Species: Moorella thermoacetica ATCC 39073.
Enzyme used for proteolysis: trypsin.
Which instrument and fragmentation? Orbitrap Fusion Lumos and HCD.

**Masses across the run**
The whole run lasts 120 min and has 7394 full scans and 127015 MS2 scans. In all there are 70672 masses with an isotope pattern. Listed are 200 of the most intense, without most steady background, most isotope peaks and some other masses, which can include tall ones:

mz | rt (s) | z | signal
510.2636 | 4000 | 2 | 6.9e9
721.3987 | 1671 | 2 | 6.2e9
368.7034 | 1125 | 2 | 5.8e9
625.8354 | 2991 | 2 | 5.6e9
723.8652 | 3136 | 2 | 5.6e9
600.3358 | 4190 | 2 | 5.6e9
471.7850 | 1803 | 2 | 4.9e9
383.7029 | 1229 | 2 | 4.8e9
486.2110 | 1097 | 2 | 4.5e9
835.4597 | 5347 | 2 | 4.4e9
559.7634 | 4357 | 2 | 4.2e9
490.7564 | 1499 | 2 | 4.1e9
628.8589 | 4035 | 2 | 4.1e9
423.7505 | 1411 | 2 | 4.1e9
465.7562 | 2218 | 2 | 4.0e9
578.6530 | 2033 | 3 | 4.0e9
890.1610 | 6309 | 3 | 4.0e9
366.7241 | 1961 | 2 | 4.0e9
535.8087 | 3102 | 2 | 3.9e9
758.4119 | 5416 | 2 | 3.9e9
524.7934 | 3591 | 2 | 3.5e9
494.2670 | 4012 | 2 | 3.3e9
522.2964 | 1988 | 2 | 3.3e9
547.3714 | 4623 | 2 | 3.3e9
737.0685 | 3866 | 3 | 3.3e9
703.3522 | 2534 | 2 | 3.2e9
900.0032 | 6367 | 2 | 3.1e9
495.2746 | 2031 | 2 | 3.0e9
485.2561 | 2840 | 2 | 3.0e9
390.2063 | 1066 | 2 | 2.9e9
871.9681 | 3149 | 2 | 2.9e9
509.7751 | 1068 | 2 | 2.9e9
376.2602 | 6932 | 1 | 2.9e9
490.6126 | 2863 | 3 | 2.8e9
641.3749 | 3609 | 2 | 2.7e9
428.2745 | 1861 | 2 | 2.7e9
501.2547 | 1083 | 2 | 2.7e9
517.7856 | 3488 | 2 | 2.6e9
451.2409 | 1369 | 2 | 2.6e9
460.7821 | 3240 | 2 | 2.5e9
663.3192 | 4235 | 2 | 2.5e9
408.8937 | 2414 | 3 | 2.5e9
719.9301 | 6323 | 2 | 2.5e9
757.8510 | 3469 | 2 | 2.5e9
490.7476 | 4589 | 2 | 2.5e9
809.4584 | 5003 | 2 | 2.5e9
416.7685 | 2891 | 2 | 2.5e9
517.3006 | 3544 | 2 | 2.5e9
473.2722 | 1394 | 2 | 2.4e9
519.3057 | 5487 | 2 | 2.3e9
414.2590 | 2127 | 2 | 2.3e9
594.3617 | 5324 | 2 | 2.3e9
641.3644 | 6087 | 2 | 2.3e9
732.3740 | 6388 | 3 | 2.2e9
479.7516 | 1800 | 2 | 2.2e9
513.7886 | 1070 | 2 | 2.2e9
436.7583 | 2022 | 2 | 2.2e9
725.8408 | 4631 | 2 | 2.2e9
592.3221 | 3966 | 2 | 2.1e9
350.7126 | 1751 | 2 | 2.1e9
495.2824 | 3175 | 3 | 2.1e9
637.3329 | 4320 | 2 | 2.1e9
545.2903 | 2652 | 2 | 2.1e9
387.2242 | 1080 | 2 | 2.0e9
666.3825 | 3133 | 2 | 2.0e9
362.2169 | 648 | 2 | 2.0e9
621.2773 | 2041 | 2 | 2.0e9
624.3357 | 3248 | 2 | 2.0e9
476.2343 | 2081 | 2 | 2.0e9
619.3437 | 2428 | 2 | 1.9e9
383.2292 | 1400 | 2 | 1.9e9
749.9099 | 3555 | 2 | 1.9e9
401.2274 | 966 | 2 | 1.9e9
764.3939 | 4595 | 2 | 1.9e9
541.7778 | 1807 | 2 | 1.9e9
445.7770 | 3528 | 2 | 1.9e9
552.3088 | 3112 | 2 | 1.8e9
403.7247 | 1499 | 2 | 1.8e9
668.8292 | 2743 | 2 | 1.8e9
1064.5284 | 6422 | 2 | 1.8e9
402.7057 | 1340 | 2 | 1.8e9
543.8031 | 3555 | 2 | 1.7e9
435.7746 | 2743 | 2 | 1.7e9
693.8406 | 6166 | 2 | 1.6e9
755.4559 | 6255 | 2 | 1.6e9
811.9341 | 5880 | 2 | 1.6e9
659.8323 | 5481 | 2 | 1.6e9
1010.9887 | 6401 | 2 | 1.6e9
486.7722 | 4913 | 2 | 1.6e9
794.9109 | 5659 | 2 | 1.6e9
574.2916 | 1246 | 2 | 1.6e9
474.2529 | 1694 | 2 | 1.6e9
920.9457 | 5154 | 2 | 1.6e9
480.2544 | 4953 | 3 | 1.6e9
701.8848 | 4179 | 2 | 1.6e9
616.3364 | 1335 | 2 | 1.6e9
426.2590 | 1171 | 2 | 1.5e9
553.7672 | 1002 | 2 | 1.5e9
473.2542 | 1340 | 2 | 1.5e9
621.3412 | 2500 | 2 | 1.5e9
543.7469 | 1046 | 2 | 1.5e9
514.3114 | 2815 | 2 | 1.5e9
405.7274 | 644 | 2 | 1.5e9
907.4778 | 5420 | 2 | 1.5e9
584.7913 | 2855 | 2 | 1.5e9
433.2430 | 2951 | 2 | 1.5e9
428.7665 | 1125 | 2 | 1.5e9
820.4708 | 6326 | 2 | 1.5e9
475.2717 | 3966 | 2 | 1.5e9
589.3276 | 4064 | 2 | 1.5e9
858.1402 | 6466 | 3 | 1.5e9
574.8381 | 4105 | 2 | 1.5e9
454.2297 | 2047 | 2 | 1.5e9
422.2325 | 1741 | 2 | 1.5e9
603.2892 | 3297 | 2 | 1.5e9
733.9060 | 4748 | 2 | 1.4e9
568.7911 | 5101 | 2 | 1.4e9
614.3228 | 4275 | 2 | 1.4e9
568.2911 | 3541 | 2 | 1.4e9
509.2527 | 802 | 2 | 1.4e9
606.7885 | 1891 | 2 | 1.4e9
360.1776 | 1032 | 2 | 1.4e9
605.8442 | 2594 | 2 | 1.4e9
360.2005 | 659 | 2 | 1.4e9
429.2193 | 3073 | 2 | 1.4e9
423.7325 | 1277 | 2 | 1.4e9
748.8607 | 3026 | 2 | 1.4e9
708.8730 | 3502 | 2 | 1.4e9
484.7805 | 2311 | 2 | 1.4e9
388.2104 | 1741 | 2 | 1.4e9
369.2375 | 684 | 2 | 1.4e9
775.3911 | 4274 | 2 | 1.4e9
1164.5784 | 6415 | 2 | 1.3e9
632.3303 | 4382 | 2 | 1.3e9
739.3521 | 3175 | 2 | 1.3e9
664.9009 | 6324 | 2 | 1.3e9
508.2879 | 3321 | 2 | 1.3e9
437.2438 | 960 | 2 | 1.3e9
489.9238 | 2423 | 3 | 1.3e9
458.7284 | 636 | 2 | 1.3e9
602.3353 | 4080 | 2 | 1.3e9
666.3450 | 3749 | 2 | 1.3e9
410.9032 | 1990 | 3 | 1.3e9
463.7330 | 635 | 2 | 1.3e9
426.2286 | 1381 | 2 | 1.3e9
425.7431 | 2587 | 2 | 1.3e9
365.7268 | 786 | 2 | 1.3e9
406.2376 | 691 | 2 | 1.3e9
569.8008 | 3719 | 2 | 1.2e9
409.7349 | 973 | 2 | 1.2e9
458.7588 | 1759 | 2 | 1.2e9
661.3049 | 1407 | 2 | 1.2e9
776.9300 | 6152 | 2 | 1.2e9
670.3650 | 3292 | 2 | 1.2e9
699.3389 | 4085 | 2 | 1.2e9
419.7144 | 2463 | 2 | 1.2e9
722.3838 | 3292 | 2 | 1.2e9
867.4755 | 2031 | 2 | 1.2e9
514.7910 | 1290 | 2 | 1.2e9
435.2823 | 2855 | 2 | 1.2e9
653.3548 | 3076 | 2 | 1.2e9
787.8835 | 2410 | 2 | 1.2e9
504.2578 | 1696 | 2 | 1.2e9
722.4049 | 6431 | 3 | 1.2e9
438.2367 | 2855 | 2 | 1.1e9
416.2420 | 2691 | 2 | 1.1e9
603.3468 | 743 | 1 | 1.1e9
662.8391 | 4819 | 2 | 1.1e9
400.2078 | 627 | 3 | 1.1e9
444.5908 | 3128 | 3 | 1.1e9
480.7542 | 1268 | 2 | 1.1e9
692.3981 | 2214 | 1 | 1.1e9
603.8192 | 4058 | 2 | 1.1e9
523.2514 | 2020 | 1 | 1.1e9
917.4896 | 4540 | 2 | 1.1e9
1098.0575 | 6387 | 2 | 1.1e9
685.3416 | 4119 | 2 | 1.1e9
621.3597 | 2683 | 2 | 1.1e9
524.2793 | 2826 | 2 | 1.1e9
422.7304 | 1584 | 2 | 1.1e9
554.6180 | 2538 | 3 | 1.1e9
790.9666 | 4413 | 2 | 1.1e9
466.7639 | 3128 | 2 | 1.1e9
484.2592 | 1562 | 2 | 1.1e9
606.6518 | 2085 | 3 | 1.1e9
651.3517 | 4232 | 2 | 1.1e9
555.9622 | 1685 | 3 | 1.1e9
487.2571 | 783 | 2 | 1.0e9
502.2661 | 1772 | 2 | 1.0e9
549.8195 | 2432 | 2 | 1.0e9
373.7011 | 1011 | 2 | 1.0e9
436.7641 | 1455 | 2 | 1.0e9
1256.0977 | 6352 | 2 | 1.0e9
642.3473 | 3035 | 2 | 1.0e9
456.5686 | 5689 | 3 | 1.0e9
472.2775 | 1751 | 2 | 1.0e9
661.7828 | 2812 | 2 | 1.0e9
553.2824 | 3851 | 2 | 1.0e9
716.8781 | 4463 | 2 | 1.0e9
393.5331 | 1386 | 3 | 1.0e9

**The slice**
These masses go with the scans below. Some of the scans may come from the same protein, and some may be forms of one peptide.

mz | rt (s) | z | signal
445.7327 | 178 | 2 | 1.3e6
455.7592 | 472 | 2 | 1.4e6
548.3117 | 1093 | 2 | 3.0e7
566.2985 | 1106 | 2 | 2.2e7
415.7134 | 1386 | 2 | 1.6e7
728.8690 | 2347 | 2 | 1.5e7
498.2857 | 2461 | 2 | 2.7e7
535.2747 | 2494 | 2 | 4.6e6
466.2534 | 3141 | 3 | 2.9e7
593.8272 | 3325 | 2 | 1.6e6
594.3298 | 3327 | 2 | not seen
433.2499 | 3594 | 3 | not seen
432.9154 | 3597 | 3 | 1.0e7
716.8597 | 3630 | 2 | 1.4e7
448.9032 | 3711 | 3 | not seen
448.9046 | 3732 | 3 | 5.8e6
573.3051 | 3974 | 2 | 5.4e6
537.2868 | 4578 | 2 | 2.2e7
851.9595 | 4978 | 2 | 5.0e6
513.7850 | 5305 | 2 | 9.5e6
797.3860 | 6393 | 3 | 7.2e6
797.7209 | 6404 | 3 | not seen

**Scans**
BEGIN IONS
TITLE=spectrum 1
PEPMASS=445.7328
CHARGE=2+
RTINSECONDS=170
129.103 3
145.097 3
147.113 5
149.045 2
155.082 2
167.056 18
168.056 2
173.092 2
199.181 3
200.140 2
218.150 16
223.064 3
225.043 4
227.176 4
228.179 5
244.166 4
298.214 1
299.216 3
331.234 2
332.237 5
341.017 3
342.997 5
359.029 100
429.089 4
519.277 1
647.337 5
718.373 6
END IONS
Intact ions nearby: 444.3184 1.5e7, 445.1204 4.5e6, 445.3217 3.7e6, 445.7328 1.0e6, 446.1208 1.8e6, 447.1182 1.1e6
Top candidate: ATAGASTSPK
Assignment confidence: 90%
Runners-up: none found
Peak labels: 129.103 -> y(1)-H2O+, 145.097 -> a(2)+, 147.113 -> y(1)+, 155.082 -> b(2)-H2O+, 173.092 -> b(2)+, 244.166 -> y(2)+, 519.277 -> y(5)+, 647.337 -> y(7)+, 718.373 -> y(8)+

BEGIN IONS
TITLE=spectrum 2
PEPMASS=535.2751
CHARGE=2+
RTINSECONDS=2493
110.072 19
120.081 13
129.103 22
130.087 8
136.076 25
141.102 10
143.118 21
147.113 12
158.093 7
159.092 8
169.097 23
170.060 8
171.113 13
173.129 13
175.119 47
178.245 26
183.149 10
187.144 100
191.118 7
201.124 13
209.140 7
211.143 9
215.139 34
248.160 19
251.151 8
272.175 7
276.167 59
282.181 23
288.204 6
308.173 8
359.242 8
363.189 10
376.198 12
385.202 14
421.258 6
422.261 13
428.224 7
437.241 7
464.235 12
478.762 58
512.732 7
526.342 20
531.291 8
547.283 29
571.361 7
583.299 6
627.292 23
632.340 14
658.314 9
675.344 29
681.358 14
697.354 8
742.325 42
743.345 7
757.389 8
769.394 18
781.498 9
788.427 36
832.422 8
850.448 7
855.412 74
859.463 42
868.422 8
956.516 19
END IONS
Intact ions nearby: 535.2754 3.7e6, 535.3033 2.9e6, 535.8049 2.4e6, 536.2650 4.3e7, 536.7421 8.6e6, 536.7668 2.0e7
Top candidate: TLIDYTDTK
Assignment confidence: 99%
Runners-up: none found
Peak labels: 129.103 -> y(1)-H2O+, 130.087 -> y(1)-NH3+, 136.076 -> immonium Y, 147.113 -> y(1)+, 187.144 -> a(2)+, 215.139 -> b(2)+, 248.160 -> y(2)+, 363.189 -> y(3)+, 464.235 -> y(4)+, 627.292 -> y(5)+, 742.325 -> y(6)+, 855.412 -> y(7)+

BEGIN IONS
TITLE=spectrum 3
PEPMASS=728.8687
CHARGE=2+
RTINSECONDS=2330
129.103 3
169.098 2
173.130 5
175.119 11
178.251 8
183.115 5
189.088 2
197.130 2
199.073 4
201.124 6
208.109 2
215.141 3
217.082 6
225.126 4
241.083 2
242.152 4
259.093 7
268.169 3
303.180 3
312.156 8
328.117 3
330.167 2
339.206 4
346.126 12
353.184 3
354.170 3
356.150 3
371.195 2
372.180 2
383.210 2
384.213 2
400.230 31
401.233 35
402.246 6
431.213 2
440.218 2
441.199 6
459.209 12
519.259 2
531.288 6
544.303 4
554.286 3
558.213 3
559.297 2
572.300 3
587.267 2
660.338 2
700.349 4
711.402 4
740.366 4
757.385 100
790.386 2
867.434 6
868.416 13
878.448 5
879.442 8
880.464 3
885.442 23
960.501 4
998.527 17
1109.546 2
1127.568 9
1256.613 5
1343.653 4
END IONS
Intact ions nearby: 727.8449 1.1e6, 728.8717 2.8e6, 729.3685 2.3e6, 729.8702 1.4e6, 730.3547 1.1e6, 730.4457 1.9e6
Top candidate: LSEELQPEEVQR
Assignment confidence: 99%
Runners-up: none found
Peak labels: 173.130 -> a(2)+, 175.119 -> y(1)+, 183.115 -> b(2)-H2O+, 189.088 -> internal-SE-CO, 199.073 -> internal-SE-H2O, 201.124 -> b(2)+, 217.082 -> internal-SE, 241.083 -> internal-EE-H2O, 242.152 -> internal-LQ, 259.093 -> internal-EE, 303.180 -> y(2)+, 312.156 -> b(3)-H2O+, 328.117 -> internal-SEE-H2O, 330.167 -> b(3)+, 339.206 -> internal-LQP, 346.126 -> internal-SEE, 353.184 -> internal-ELQ-H2O, 371.195 -> internal-ELQ, 372.180 -> internal-EEL, 402.246 -> y(3)+, 431.213 -> a(4)+, 441.199 -> b(4)-H2O+, 459.209 -> b(4)+, 531.288 -> y(4)+, 554.286 -> b(5)-H2O+, 572.300 -> b(5)+, 660.338 -> y(5)+, 700.349 -> b(6)+, 740.366 -> y(6)-NH3+, 757.385 -> y(6)+, 867.434 -> y(7)-H2O+, 868.416 -> y(7)-NH3+, 885.442 -> y(7)+, 998.527 -> y(8)+, 1127.568 -> y(9)+, 1256.613 -> y(10)+, 1343.653 -> y(11)+

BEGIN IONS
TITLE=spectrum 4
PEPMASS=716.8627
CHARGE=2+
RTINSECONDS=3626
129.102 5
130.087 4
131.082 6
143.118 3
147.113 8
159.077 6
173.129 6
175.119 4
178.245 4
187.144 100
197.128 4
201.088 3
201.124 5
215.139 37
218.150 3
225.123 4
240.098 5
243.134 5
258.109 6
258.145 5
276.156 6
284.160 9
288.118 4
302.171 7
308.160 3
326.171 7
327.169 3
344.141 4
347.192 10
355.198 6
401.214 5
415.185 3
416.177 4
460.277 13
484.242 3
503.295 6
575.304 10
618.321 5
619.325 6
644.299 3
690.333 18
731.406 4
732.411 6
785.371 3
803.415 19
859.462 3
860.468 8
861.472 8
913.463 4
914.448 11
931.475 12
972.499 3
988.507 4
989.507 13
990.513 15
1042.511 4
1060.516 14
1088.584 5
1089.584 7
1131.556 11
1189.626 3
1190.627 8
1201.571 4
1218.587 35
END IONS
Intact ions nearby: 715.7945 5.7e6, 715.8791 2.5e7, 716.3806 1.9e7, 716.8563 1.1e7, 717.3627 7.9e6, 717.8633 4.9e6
Top candidate: TLSAEQLDDLAEK
Assignment confidence: 99%
Runners-up: none found
Peak labels: 129.102 -> y(1)-H2O+, 130.087 -> y(1)-NH3+, 131.082 -> internal-SA-CO, 147.113 -> y(1)+, 159.077 -> internal-SA, 173.129 -> internal-LS-CO, 187.144 -> a(2)+, 197.128 -> b(2)-H2O+, 201.088 -> internal-AE, 201.124 -> internal-LS, 215.139 -> b(2)+, 240.098 -> internal-EQ-H2O, 258.109 -> internal-EQ, 258.145 -> y(2)-H2O+, 276.156 -> y(2)+, 284.160 -> b(3)-H2O+, 288.118 -> internal-SAE, 302.171 -> b(3)+, 347.192 -> y(3)+, 355.198 -> b(4)-H2O+, 415.185 -> internal-DDLA, 416.177 -> internal-SAEQ, 460.277 -> y(4)+, 484.242 -> b(5)-H2O+, 575.304 -> y(5)+, 690.333 -> y(6)+, 803.415 -> y(7)+, 913.463 -> y(8)-H2O+, 914.448 -> y(8)-NH3+, 931.475 -> y(8)+, 1042.511 -> y(9)-H2O+, 1060.516 -> y(9)+, 1131.556 -> y(10)+, 1218.587 -> y(11)+

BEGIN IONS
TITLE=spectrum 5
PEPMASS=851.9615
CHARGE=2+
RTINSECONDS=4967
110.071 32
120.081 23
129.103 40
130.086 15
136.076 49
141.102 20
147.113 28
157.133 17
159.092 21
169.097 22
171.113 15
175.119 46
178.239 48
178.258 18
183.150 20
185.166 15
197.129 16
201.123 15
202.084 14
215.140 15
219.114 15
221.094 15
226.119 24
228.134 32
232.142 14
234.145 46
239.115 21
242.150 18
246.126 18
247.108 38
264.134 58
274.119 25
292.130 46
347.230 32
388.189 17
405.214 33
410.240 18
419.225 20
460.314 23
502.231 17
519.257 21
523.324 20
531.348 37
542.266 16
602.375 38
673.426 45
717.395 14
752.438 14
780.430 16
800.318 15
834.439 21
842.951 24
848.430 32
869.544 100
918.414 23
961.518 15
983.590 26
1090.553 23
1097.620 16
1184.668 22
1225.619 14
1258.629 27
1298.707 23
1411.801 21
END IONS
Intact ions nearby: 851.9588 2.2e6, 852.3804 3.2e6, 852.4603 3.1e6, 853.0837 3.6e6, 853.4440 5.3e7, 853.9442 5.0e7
Top candidate: QYLNSNNPVAAALLSK
Assignment confidence: 99%
Runners-up: none found
Peak labels: 129.103 -> y(1)-H2O+, 130.086 -> y(1)-NH3+, 136.076 -> immonium Y, 147.113 -> y(1)+, 171.113 -> internal-VA, 197.129 -> internal-PV, 201.123 -> internal-LS, 202.084 -> internal-NS, 228.134 -> internal-LN, 234.145 -> y(2)+, 242.150 -> internal-VAA, 264.134 -> a(2)+, 274.119 -> b(2)-H2O+, 292.130 -> b(2)+, 347.230 -> y(3)+, 388.189 -> b(3)-NH3+, 405.214 -> b(3)+, 410.240 -> internal-PVAAA, 460.314 -> y(4)+, 502.231 -> b(4)-NH3+, 519.257 -> b(4)+, 523.324 -> internal-PVAAAL, 531.348 -> y(5)+, 673.426 -> y(7)+, 842.951 -> precursor-H2O++, 869.544 -> y(9)+, 983.590 -> y(10)+, 1184.668 -> y(12)+, 1298.707 -> y(13)+, 1411.801 -> y(14)+

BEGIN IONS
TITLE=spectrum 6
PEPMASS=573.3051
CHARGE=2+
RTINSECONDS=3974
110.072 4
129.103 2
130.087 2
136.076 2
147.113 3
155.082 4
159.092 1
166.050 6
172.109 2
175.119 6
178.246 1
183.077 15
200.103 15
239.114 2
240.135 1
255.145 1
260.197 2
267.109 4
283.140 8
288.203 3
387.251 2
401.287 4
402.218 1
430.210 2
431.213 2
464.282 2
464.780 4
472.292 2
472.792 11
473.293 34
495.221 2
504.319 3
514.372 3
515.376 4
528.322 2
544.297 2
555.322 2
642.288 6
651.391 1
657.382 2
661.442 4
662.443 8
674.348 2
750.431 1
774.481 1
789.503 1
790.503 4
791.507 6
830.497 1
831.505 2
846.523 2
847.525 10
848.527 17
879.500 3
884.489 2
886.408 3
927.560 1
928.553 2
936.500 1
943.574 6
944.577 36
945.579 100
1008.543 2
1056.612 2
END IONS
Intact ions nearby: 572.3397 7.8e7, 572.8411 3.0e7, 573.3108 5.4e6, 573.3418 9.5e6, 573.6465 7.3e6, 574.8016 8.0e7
Top candidate: HEVEFPFLK
Assignment confidence: 90%
Runners-up: none found
Peak labels: 110.072 -> immonium H, 129.103 -> y(1)-H2O+, 130.087 -> y(1)-NH3+, 147.113 -> y(1)+, 239.114 -> a(2)+, 260.197 -> y(2)+, 267.109 -> b(2)+, 495.221 -> b(4)+, 504.319 -> y(4)+, 642.288 -> b(5)+, 651.391 -> y(5)+, 879.500 -> y(7)+, 886.408 -> b(7)+, 1008.543 -> y(8)+
Probably mixed in: AQPGQFIILR (2+), giving 175.119 -> y(1)+, 200.103 -> b(2)+, 288.203 -> y(2)+, 401.287 -> y(3)+, 514.372 -> y(4)+, 661.442 -> y(5)+, 789.503 -> y(6)+, 846.523 -> y(7)+, 943.574 -> y(8)+

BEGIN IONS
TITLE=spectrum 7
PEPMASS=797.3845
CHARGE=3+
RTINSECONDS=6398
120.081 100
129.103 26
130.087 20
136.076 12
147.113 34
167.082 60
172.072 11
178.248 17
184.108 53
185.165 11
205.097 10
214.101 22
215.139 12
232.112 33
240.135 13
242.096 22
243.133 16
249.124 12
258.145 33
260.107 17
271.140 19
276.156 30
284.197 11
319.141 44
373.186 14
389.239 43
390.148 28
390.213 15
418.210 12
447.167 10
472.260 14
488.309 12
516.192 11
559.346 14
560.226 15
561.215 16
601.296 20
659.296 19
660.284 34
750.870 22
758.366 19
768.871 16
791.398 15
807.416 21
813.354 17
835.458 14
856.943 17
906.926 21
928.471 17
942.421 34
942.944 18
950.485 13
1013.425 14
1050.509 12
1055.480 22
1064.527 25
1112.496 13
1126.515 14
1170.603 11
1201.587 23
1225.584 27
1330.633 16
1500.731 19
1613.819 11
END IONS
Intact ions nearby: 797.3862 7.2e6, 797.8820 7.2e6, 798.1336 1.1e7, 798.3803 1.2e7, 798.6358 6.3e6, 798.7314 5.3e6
Top candidate: EFMELFFPAAHTLIDYTDTK with an M+1 precursor
Assignment confidence: 40%
Runners-up: anything else [60%]
Peak labels: 120.081 -> immonium F, 129.103 -> y(1)-H2O+, 130.087 -> y(1)-NH3+, 136.076 -> immonium Y, 147.113 -> y(1)+, 249.124 -> a(2)+, 390.148 -> b(3)-H2O+, 950.485 -> y(8)-H2O+, 1112.496 -> b(9)+

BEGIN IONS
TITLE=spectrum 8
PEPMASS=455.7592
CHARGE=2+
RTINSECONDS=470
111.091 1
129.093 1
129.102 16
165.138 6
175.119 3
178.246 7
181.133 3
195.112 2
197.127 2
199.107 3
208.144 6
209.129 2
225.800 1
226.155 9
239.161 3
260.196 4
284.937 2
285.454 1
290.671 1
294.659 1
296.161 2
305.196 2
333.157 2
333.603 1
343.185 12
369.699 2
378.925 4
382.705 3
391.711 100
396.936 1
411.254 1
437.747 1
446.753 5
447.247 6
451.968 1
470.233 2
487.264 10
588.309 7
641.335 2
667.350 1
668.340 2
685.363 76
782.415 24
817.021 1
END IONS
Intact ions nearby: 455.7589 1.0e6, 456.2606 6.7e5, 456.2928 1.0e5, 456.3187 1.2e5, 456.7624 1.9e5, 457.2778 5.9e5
Top candidate: KPPTPQSR
Assignment confidence: 99%
Runners-up: none found
Peak labels: 175.119 -> y(1)+, 195.112 -> internal-PP, 199.107 -> internal-PT, 208.144 -> b(2)-H2O+, 209.129 -> b(2)-NH3+, 226.155 -> b(2)+, 294.659 -> y(5)++, 296.161 -> internal-PPT, 305.196 -> b(3)-H2O+, 343.185 -> y(6)++, 382.705 -> y(7)-H2O++, 391.711 -> y(7)++, 446.753 -> precursor-H2O++, 447.247 -> precursor-NH3++, 470.233 -> y(4)-NH3+, 487.264 -> y(4)+, 588.309 -> y(5)+, 667.350 -> y(6)-H2O+, 668.340 -> y(6)-NH3+, 685.363 -> y(6)+, 782.415 -> y(7)+

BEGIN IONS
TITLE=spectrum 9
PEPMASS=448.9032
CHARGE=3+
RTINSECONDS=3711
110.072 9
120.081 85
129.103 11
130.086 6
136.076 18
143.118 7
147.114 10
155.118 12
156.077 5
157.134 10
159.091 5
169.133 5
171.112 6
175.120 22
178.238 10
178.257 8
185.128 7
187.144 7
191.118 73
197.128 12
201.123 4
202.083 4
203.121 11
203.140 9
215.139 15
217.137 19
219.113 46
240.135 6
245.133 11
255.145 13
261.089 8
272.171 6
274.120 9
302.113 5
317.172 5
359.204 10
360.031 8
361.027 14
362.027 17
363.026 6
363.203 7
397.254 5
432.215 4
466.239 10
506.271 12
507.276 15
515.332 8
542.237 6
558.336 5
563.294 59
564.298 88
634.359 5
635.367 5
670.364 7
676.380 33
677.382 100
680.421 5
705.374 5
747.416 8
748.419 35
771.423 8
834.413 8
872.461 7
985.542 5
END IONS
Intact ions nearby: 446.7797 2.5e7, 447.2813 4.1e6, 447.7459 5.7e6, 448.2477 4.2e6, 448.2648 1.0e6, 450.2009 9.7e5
Top candidate: VMELTTSWHLK
Assignment confidence: 90%
Runners-up: none found
Peak labels: 110.072 -> immonium H, 129.103 -> y(1)-H2O+, 130.086 -> y(1)-NH3+, 147.114 -> y(1)+, 159.091 -> immonium W, 203.121 -> a(2)+, 397.254 -> y(3)+, 670.364 -> y(5)+, 872.461 -> y(7)+, 985.542 -> y(8)+
Probably mixed in: FALGFSPR (2+), giving 175.120 -> y(1)+, 219.113 -> b(2)+, 272.171 -> y(2)+, 359.204 -> y(3)+, 506.271 -> y(4)+, 563.294 -> y(5)+, 676.380 -> y(6)+, 747.416 -> y(7)+

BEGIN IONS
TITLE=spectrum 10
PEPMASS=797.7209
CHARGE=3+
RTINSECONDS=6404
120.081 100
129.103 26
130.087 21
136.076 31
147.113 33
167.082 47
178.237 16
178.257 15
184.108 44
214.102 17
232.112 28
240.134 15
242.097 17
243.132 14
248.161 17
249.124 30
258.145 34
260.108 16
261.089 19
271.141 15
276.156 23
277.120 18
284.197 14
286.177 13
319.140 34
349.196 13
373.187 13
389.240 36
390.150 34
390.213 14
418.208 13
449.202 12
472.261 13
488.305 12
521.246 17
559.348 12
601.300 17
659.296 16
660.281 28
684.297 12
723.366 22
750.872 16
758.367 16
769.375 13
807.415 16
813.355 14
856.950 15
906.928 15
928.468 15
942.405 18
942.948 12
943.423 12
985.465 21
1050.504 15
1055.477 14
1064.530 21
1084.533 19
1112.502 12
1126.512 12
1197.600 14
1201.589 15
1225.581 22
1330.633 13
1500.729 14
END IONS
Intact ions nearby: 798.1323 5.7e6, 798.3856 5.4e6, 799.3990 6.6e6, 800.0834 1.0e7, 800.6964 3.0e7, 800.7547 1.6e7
Top candidate: EFMELFFPAAHTLIDYTDTK with an M+2 precursor
Assignment confidence: 50%
Runners-up: anything else [50%]
Peak labels: 120.081 -> immonium F, 129.103 -> y(1)-H2O+, 130.087 -> y(1)-NH3+, 136.076 -> immonium Y, 147.113 -> y(1)+, 240.134 -> internal-PAA, 248.161 -> y(2)+, 249.124 -> a(2)+, 277.120 -> b(2)+, 390.150 -> b(3)-H2O+, 521.246 -> internal-FMEL, 723.366 -> y(13)++, 1112.502 -> b(9)+

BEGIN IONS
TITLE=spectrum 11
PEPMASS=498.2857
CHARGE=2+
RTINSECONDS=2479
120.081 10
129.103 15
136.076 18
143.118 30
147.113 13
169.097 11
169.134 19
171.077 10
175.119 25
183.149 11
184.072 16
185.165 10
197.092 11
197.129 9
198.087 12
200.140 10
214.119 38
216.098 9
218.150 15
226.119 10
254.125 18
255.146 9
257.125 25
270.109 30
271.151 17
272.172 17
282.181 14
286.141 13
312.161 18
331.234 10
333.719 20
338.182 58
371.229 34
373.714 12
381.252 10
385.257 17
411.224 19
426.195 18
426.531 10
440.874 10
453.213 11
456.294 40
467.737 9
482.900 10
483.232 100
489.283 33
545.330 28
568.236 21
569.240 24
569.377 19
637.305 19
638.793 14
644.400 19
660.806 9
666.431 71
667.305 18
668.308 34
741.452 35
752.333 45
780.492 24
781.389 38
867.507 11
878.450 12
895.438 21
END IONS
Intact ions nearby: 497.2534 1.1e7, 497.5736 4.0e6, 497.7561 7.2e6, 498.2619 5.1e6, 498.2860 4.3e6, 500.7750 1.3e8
Top candidate: QSNPLALPR
Assignment confidence: 99%
Runners-up: none found
Peak labels: 175.119 -> y(1)+, 198.087 -> b(2)-H2O+, 216.098 -> b(2)+, 255.146 -> y(2)-NH3+, 272.172 -> y(2)+, 282.181 -> internal-PLA, 333.719 -> y(6)++, 385.257 -> y(3)+, 456.294 -> y(4)+, 489.283 -> precursor-H2O++, 569.377 -> y(5)+, 666.431 -> y(6)+, 867.507 -> y(8)+

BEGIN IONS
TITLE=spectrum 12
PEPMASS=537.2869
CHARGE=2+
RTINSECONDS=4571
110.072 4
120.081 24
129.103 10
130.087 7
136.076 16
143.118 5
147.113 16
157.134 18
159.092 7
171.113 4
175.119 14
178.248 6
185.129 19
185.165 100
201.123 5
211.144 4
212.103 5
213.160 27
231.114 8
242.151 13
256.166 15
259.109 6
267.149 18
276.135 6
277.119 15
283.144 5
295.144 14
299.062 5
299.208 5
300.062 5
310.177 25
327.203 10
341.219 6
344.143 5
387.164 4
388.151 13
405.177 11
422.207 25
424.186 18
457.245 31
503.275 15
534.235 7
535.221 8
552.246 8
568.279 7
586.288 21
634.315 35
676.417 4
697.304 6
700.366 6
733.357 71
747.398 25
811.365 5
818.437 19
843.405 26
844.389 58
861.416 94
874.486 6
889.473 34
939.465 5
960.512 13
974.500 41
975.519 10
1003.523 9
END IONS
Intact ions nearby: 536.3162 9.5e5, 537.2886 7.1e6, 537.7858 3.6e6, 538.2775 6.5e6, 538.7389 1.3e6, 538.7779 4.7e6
Top candidate: VLQFEFYK
Assignment confidence: 99%
Runners-up: none found
Peak labels: 120.081 -> immonium F, 129.103 -> y(1)-H2O+, 130.087 -> y(1)-NH3+, 136.076 -> immonium Y, 147.113 -> y(1)+, 185.165 -> a(2)+, 213.160 -> b(2)+, 242.151 -> internal-LQ, 259.109 -> internal-FE-H2O, 276.135 -> internal-QF, 277.119 -> internal-FE, 310.177 -> y(2)+, 341.219 -> b(3)+, 387.164 -> internal-QFE-H2O, 405.177 -> internal-QFE, 422.207 -> y(6)-H2O++, 424.186 -> internal-FEF, 457.245 -> y(3)+, 552.246 -> internal-QFEF, 568.279 -> y(4)-H2O+, 586.288 -> y(4)+, 733.357 -> y(5)+, 843.405 -> y(6)-H2O+, 844.389 -> y(6)-NH3+, 861.416 -> y(6)+, 974.500 -> y(7)+
Probably mixed in: LAAAIMAAWR (2+), giving 175.119 -> y(1)+, 185.129 -> b(2)+, 256.166 -> b(3)+, 327.203 -> b(4)+, 503.275 -> y(4)+, 634.315 -> y(5)+, 747.398 -> y(6)+, 818.437 -> y(7)+, 889.473 -> y(8)+, 960.512 -> y(9)+

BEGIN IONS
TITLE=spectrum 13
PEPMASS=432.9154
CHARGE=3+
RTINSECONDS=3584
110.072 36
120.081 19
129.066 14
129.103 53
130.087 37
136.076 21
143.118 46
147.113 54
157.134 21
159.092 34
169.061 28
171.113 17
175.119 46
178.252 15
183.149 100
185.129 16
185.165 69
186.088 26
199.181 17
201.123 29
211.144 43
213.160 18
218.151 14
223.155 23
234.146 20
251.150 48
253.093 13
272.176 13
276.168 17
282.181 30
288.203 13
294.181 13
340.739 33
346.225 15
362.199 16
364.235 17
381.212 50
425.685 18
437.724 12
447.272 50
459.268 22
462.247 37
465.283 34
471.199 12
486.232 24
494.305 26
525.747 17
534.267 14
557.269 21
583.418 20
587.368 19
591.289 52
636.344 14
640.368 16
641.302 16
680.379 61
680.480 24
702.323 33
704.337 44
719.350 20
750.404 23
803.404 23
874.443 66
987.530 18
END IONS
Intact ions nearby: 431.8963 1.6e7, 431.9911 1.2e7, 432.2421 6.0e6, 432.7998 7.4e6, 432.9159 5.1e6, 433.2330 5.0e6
Top candidate: VLPIAVFAHDSK
Assignment confidence: 99%
Runners-up: none found
Peak labels: 110.072 -> immonium H, 120.081 -> immonium F, 129.103 -> y(1)-H2O+, 130.087 -> y(1)-NH3+, 147.113 -> y(1)+, 185.165 -> a(2)+, 213.160 -> b(2)+, 234.146 -> y(2)+, 282.181 -> internal-PIA, 362.199 -> y(10)+++, 437.724 -> y(8)++, 471.199 -> internal-FAHD, 486.232 -> y(4)+, 557.269 -> y(5)+, 704.337 -> y(6)+, 803.404 -> y(7)+, 874.443 -> y(8)+, 987.530 -> y(9)+

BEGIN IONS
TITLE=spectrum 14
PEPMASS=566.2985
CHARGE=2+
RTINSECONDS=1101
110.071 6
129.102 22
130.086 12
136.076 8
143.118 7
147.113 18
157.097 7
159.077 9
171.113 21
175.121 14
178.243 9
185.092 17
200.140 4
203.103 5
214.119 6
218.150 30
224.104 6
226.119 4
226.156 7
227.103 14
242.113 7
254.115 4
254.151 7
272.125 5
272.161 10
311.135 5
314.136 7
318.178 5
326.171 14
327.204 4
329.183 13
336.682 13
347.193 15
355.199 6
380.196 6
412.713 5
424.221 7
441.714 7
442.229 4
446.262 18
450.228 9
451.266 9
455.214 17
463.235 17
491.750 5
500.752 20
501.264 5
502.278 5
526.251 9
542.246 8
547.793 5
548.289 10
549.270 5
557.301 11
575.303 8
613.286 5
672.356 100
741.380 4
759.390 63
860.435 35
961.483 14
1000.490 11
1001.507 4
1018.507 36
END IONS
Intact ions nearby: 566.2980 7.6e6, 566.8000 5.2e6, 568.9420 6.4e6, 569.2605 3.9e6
Top candidate: LGTTSPEVEAK
Assignment confidence: 99%
Runners-up: none found
Peak labels: 129.102 -> y(1)-H2O+, 130.086 -> y(1)-NH3+, 143.118 -> a(2)+, 147.113 -> y(1)+, 157.097 -> internal-SP-CO, 159.077 -> internal-GT, 171.113 -> b(2)+, 185.092 -> internal-SP, 200.140 -> y(2)-H2O+, 203.103 -> internal-TT, 218.150 -> y(2)+, 227.103 -> internal-PE, 254.151 -> b(3)-H2O+, 272.161 -> b(3)+, 314.136 -> internal-SPE, 326.171 -> internal-PEV, 329.183 -> y(3)-H2O+, 336.682 -> y(6)++, 347.193 -> y(3)+, 355.199 -> b(4)-H2O+, 380.196 -> y(7)++, 442.229 -> b(5)-H2O+, 446.262 -> y(4)+, 455.214 -> internal-PEVE, 500.752 -> y(10)-H2O++, 526.251 -> internal-PEVEA, 575.303 -> y(5)+, 672.356 -> y(6)+, 741.380 -> y(7)-H2O+, 759.390 -> y(7)+, 860.435 -> y(8)+, 961.483 -> y(9)+, 1000.490 -> y(10)-H2O+, 1018.507 -> y(10)+

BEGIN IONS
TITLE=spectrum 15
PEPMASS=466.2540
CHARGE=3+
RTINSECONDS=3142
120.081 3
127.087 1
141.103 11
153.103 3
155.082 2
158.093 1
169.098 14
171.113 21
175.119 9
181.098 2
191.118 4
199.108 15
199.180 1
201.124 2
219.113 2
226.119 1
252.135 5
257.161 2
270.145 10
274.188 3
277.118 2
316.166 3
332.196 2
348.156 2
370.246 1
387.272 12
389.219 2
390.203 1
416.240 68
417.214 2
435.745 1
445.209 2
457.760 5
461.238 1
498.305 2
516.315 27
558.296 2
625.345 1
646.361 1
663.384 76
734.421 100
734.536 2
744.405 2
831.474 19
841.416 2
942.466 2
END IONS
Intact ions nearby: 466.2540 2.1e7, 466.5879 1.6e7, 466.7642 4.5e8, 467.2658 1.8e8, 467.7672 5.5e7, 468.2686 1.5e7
Top candidate: ILDITSEAELHR
Assignment confidence: 90%
Runners-up: none found
Peak labels: 158.093 -> y(1)-NH3+, 175.119 -> y(1)+, 199.180 -> a(2)+, 625.345 -> y(5)+, 841.416 -> y(7)+, 942.466 -> y(8)+
Probably mixed in: TPAFELVR (2+), giving 199.108 -> b(2)+, 270.145 -> b(3)+, 274.188 -> y(2)+, 387.272 -> y(3)+, 417.214 -> b(4)+, 516.315 -> y(4)+, 663.384 -> y(5)+, 734.421 -> y(6)+, 831.474 -> y(7)+

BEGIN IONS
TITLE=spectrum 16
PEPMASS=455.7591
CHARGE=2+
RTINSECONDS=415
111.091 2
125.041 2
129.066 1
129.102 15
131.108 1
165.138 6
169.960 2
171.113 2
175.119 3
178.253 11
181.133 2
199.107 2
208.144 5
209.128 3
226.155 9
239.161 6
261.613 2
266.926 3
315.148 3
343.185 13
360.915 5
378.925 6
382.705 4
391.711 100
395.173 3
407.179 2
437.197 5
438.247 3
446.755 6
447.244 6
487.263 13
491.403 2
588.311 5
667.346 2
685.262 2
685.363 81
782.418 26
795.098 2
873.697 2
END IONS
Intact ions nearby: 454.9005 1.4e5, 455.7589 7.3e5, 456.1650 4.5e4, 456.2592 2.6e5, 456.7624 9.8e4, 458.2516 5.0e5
Same precursor as scan 8. Recurring here: that scan's b(2)+, y(1)+, y(4)+, y(5)+, y(6)+, y(6)++, y(7)+ and y(7)++.
Top candidate: KPPTPQSR
Assignment confidence: 99%
Runners-up: none found
Peak labels: 171.113 -> internal-PT-CO, 175.119 -> y(1)+, 199.107 -> internal-PT, 208.144 -> b(2)-H2O+, 209.128 -> b(2)-NH3+, 226.155 -> b(2)+, 343.185 -> y(6)++, 382.705 -> y(7)-H2O++, 391.711 -> y(7)++, 446.755 -> precursor-H2O++, 447.244 -> precursor-NH3++, 487.263 -> y(4)+, 588.311 -> y(5)+, 667.346 -> y(6)-H2O+, 685.363 -> y(6)+, 782.418 -> y(7)+

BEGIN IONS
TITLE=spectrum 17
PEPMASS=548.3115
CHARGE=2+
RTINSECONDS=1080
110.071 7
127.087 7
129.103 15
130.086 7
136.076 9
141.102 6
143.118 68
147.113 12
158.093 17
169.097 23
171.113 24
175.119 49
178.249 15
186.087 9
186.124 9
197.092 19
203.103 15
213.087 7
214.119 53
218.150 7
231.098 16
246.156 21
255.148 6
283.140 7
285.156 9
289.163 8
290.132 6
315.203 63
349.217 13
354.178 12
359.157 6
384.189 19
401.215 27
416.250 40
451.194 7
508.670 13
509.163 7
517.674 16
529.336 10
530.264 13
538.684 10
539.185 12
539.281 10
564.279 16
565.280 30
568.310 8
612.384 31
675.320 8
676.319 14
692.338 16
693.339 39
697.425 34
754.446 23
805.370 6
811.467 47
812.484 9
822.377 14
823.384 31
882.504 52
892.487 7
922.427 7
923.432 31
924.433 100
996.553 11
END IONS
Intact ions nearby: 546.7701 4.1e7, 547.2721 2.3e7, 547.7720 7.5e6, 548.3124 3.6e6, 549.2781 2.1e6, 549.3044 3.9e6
Top candidate: VNAGGPAITPAK
Assignment confidence: 99%
Runners-up: none found
Peak labels: 129.103 -> y(1)-H2O+, 130.086 -> y(1)-NH3+, 147.113 -> y(1)+, 186.087 -> internal-AGG, 186.124 -> a(2)+, 197.092 -> b(2)-NH3+, 214.119 -> b(2)+, 218.150 -> y(2)+, 283.140 -> internal-AGGP, 285.156 -> b(3)+, 315.203 -> y(3)+, 349.217 -> y(7)++, 416.250 -> y(4)+, 529.336 -> y(5)+, 697.425 -> y(7)+, 754.446 -> y(8)+, 811.467 -> y(9)+, 882.504 -> y(10)+, 996.553 -> y(11)+
Probably mixed in: AVTEQYPER (2+), giving 171.113 -> b(2)+, 175.119 -> y(1)+, 401.215 -> y(3)+, 564.279 -> y(4)+, 692.338 -> y(5)+, 922.427 -> y(7)+

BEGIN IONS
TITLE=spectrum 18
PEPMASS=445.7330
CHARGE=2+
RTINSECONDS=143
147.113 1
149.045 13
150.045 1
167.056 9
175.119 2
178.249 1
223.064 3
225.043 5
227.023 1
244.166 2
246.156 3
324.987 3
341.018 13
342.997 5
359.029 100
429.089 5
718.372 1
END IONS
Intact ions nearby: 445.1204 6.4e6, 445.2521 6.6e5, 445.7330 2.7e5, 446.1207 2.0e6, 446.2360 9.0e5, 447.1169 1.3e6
The same precursor as scan 1 and at about the same time. Shared peaks include scan 1's y(1)+, y(2)+ and y(8)+.
Top candidate: ATAGASTSPK
Assignment confidence: 90%
Runners-up: none found
Peak labels: 147.113 -> y(1)+, 244.166 -> y(2)+, 718.372 -> y(8)+

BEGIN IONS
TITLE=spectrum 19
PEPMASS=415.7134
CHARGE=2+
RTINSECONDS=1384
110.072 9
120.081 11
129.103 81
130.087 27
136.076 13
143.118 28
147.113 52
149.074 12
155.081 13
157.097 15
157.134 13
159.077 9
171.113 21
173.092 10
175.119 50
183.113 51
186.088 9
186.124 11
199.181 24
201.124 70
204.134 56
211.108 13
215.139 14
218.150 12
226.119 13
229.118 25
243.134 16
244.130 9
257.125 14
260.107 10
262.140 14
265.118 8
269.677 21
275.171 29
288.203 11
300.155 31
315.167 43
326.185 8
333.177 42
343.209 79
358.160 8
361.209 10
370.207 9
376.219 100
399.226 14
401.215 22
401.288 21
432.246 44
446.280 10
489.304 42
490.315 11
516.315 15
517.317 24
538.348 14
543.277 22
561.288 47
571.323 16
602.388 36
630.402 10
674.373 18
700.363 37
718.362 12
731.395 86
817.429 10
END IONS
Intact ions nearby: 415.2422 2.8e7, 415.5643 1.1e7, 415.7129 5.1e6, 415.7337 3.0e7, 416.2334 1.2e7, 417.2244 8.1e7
Top candidate: MQLDPAR
Assignment confidence: 75%
Runners-up: anything else [25%]
Peak labels: 175.119 -> y(1)+, 260.107 -> b(2)+, 326.185 -> y(3)-NH3+, 343.209 -> y(3)+, 571.323 -> y(5)+
Probably mixed in: EVLITGAK (2+), giving 147.113 -> y(1)+, 218.150 -> y(2)+, 229.118 -> b(2)+, 275.171 -> y(3)+, 376.219 -> y(4)+, 489.304 -> y(5)+, 602.388 -> y(6)+

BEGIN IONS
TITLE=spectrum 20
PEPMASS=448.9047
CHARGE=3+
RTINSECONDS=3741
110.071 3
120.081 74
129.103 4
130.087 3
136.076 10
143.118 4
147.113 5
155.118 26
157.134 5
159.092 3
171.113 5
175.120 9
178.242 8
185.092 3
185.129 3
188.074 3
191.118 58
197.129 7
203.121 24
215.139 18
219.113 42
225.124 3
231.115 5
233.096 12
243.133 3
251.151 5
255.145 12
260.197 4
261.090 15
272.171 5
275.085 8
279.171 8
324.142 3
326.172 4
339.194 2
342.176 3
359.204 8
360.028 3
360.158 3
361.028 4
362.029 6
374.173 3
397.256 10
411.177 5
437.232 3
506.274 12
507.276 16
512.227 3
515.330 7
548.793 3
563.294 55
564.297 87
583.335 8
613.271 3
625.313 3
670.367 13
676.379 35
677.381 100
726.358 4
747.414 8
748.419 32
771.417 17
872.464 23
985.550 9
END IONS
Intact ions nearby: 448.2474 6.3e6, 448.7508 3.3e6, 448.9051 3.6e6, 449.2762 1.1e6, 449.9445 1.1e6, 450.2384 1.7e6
The same precursor as scan 9 and at about the same time. Shared peaks include that scan's y(1)+, y(3)+, y(5)+, y(7)+ and y(8)+.
Top candidate: VMELTTSWHLK
Assignment confidence: 90%
Runners-up: none found
Peak labels: 110.071 -> immonium H, 129.103 -> y(1)-H2O+, 130.087 -> y(1)-NH3+, 147.113 -> y(1)+, 159.092 -> immonium W, 203.121 -> a(2)+, 231.115 -> b(2)+, 260.197 -> y(2)+, 360.158 -> b(3)+, 397.256 -> y(3)+, 548.793 -> y(9)-H2O++, 583.335 -> y(4)+, 670.367 -> y(5)+, 771.417 -> y(6)+, 872.464 -> y(7)+, 985.550 -> y(8)+
Probably mixed in: FALGFSPR (2+), giving 175.120 -> y(1)+, 219.113 -> b(2)+, 272.171 -> y(2)+, 359.204 -> y(3)+, 506.274 -> y(4)+, 563.294 -> y(5)+, 676.379 -> y(6)+, 747.414 -> y(7)+

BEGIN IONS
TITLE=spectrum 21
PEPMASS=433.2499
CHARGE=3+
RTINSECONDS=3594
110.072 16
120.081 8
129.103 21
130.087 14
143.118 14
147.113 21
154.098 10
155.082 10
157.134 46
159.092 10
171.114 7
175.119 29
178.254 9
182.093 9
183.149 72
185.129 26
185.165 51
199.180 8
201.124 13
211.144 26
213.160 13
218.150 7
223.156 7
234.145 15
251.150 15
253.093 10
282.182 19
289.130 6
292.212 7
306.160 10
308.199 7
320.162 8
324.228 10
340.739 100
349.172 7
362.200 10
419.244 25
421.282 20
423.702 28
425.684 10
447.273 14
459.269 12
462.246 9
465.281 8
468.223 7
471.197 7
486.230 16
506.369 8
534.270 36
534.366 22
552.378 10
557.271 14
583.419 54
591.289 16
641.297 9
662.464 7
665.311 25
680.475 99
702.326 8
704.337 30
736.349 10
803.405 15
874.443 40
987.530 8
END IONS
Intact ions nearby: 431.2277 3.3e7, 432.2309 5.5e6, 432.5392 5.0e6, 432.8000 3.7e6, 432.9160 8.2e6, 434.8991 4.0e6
Top candidate: VLPIAVFAHDSK with an M+1 precursor
Assignment confidence: 99%
Runners-up: none found
Peak labels: 110.072 -> immonium H, 120.081 -> immonium F, 129.103 -> y(1)-H2O+, 130.087 -> y(1)-NH3+, 147.113 -> y(1)+, 185.165 -> a(2)+, 213.160 -> b(2)+, 234.145 -> y(2)+, 282.182 -> internal-PIA, 324.228 -> internal-LPI, 349.172 -> y(3)+, 362.200 -> y(10)+++, 468.223 -> y(4)-H2O+, 471.197 -> internal-FAHD, 486.230 -> y(4)+, 557.271 -> y(5)+, 704.337 -> y(6)+, 803.405 -> y(7)+, 874.443 -> y(8)+, 987.530 -> y(9)+

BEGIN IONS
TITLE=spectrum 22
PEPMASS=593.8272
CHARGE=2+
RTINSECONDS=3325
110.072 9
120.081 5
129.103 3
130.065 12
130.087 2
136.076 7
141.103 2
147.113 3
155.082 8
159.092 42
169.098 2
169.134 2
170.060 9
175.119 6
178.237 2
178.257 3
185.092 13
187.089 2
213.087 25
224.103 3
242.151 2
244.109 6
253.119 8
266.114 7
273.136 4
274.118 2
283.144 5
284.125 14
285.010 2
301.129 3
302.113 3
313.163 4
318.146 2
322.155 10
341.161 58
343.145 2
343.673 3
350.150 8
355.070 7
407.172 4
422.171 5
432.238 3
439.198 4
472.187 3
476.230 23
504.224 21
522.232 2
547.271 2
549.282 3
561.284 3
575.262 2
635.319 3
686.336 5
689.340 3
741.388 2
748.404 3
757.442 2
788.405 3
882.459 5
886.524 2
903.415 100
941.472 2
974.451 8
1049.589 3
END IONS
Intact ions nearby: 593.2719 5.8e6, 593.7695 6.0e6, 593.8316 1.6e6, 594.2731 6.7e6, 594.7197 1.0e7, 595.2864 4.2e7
Top candidate: HYVDILAEVK
Assignment confidence: 90%
Runners-up: none found
Peak labels: 110.072 -> immonium H, 129.103 -> y(1)-H2O+, 130.087 -> y(1)-NH3+, 136.076 -> immonium Y, 147.113 -> y(1)+, 273.136 -> a(2)+, 301.129 -> b(2)+, 741.388 -> b(6)+, 886.524 -> y(8)+, 941.472 -> b(8)+, 1049.589 -> y(9)+
Probably mixed in: HPDTALIFPVHYNPR (3+), giving 175.119 -> y(1)+, 522.232 -> b(5)+, 549.282 -> y(4)+, 635.319 -> b(6)+, 686.336 -> y(5)+, 882.459 -> y(7)+

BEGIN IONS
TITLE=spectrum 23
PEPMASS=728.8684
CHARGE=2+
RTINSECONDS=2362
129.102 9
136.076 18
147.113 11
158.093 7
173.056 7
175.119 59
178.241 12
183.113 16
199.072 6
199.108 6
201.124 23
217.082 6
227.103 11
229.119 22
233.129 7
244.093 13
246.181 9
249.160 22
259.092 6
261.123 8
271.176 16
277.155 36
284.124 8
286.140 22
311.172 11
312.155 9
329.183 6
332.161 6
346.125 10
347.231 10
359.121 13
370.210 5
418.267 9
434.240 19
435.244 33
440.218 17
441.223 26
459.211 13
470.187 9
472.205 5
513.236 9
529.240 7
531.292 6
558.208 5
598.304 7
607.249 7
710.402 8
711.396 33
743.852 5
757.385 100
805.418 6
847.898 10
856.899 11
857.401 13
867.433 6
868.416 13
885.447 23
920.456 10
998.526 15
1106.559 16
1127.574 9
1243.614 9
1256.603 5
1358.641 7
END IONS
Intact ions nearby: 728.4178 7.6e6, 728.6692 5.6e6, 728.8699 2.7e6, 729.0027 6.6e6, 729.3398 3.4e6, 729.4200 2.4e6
The same precursor as scan 3. Recurring here: that scan's b(4)+, y(1)+, y(4)+, y(6)+, y(7)+, y(8)+, y(9)+ and y(10)+.
Top candidate: LSEELQPEEVQR
Assignment confidence: 99%
Runners-up: none found
Peak labels: 158.093 -> y(1)-NH3+, 175.119 -> y(1)+, 183.113 -> b(2)-H2O+, 201.124 -> b(2)+, 312.155 -> b(3)-H2O+, 346.125 -> internal-SEE, 459.211 -> b(4)+, 531.292 -> y(4)+, 757.385 -> y(6)+, 867.433 -> y(7)-H2O+, 868.416 -> y(7)-NH3+, 885.447 -> y(7)+, 998.526 -> y(8)+, 1127.574 -> y(9)+, 1256.603 -> y(10)+
Probably mixed in: LDGADPEGANHSVDQC(cam)VATVK (3+), giving 147.113 -> y(1)+, 229.119 -> b(2)+, 246.181 -> y(2)+, 286.140 -> b(3)+, 347.231 -> y(3)+, 418.267 -> y(4)+, 472.205 -> b(5)+, 920.456 -> y(8)+, 1106.559 -> y(10)+, 1243.614 -> y(11)+

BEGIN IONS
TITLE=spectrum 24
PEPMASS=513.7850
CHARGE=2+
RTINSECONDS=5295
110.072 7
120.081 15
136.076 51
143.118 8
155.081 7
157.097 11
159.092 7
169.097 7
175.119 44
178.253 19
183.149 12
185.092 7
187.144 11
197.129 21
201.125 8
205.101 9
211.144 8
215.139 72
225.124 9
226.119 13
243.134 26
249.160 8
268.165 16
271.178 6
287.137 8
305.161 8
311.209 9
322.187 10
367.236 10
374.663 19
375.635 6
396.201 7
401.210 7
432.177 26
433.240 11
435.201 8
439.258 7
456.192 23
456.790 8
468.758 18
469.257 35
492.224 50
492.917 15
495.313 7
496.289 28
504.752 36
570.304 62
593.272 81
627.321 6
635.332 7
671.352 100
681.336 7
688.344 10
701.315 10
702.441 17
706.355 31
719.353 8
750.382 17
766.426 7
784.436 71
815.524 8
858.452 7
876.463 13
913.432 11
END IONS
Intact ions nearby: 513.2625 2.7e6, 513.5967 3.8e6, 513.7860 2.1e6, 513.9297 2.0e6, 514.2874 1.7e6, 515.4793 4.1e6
Top candidate: ELLTTFFR
Assignment confidence: 99%
Runners-up: none found
Peak labels: 120.081 -> immonium F, 175.119 -> y(1)+, 215.139 -> a(2)+, 225.124 -> b(2)-H2O+, 243.134 -> b(2)+, 305.161 -> y(2)-NH3+, 322.187 -> y(2)+, 439.258 -> b(4)-H2O+, 469.257 -> y(3)+, 570.304 -> y(4)+, 671.352 -> y(5)+, 766.426 -> y(6)-H2O+, 784.436 -> y(6)+

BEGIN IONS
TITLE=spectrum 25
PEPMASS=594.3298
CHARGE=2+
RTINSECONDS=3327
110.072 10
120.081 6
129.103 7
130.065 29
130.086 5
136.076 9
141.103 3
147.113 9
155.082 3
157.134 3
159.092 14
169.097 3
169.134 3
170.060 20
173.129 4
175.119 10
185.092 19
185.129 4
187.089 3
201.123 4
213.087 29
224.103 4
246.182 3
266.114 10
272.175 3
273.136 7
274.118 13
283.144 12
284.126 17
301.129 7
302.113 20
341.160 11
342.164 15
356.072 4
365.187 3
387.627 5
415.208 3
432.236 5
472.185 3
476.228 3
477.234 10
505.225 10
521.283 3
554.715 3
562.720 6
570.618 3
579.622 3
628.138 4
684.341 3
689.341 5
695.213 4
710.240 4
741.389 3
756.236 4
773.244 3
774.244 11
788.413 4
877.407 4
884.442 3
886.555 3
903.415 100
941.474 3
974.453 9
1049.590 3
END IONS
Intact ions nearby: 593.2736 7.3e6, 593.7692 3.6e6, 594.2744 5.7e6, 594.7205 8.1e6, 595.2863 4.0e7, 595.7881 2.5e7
Top candidate: HYVDILAEVK with an M+1 precursor
Assignment confidence: 70%
Runners-up: anything else [30%]
Peak labels: 110.072 -> immonium H, 129.103 -> y(1)-H2O+, 130.086 -> y(1)-NH3+, 136.076 -> immonium Y, 147.113 -> y(1)+, 246.182 -> y(2)+, 273.136 -> a(2)+, 301.129 -> b(2)+, 741.389 -> b(6)+, 941.474 -> b(8)+, 1049.590 -> y(9)+

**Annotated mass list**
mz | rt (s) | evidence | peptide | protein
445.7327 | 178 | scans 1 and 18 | ATAGASTSPK | Polysaccharide deacetylase (Q2RHD1)
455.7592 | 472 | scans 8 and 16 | KPPTPQSR | Polysaccharide deacetylase (Q2RHD1)
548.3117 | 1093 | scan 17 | VNAGGPAITPAK | Polysaccharide deacetylase (Q2RHD1)
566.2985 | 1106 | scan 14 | LGTTSPEVEAK | Transposase (Q2RKN5)
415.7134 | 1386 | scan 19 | MQLDPAR (uncertain) | Transposase (Q2RKN5), if the peptide is right
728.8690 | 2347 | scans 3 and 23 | LSEELQPEEVQR | Transposase (Q2RKN5)
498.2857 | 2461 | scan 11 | QSNPLALPR | Polysaccharide deacetylase (Q2RHD1)
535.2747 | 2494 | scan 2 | TLIDYTDTK | Transposase (Q2RKN5)
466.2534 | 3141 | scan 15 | ILDITSEAELHR | Transposase (Q2RKN5)
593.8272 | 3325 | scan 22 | HYVDILAEVK | Transposase (Q2RKN5)
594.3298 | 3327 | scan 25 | HYVDILAEVK with an M+1 precursor (uncertain) | Transposase (Q2RKN5), if the peptide is right
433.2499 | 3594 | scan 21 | VLPIAVFAHDSK with an M+1 precursor | Transposase (Q2RKN5)
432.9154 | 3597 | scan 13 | VLPIAVFAHDSK | Transposase (Q2RKN5)
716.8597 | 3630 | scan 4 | TLSAEQLDDLAEK | Transposase (Q2RKN5)
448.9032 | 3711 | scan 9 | VMELTTSWHLK | Transposase (Q2RKN5)
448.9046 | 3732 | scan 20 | VMELTTSWHLK | Transposase (Q2RKN5)
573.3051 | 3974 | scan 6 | HEVEFPFLK | Transposase (Q2RKN5)
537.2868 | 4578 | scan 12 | VLQFEFYK | Transposase (Q2RKN5)
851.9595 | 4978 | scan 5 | QYLNSNNPVAAALLSK | Transposase (Q2RKN5)
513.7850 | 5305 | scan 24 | ELLTTFFR | Transposase (Q2RKN5)
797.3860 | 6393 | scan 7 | EFMELFFPAAHTLIDYTDTK with an M+1 precursor (only a guess) | Transposase (Q2RKN5), if the peptide is right
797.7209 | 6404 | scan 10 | EFMELFFPAAHTLIDYTDTK with an M+2 precursor (uncertain) | Transposase (Q2RKN5), if the peptide is right

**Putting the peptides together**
- Scans 1, 8, 11, 16, 17 and 18: 4 peptides of Polysaccharide deacetylase (Moth_1858, Q2RHD1). These scans cover residues 289-309, 316-325 and 330-337 of its 347 residues.
- Scans 2, 3, 4, 5, 6, 9, 12, 13, 14, 15, 20, 21, 22, 23 and 24: 12 peptides of Transposase (Moth_0681, Q2RKN5). These scans cover residues 11-18, 30-38, 54-63, 104-115, 122-138, 148-163, 217-239, 261-271 and 274-298 of its 304 residues. Scans 7, 10, 19 and 25 may belong here too.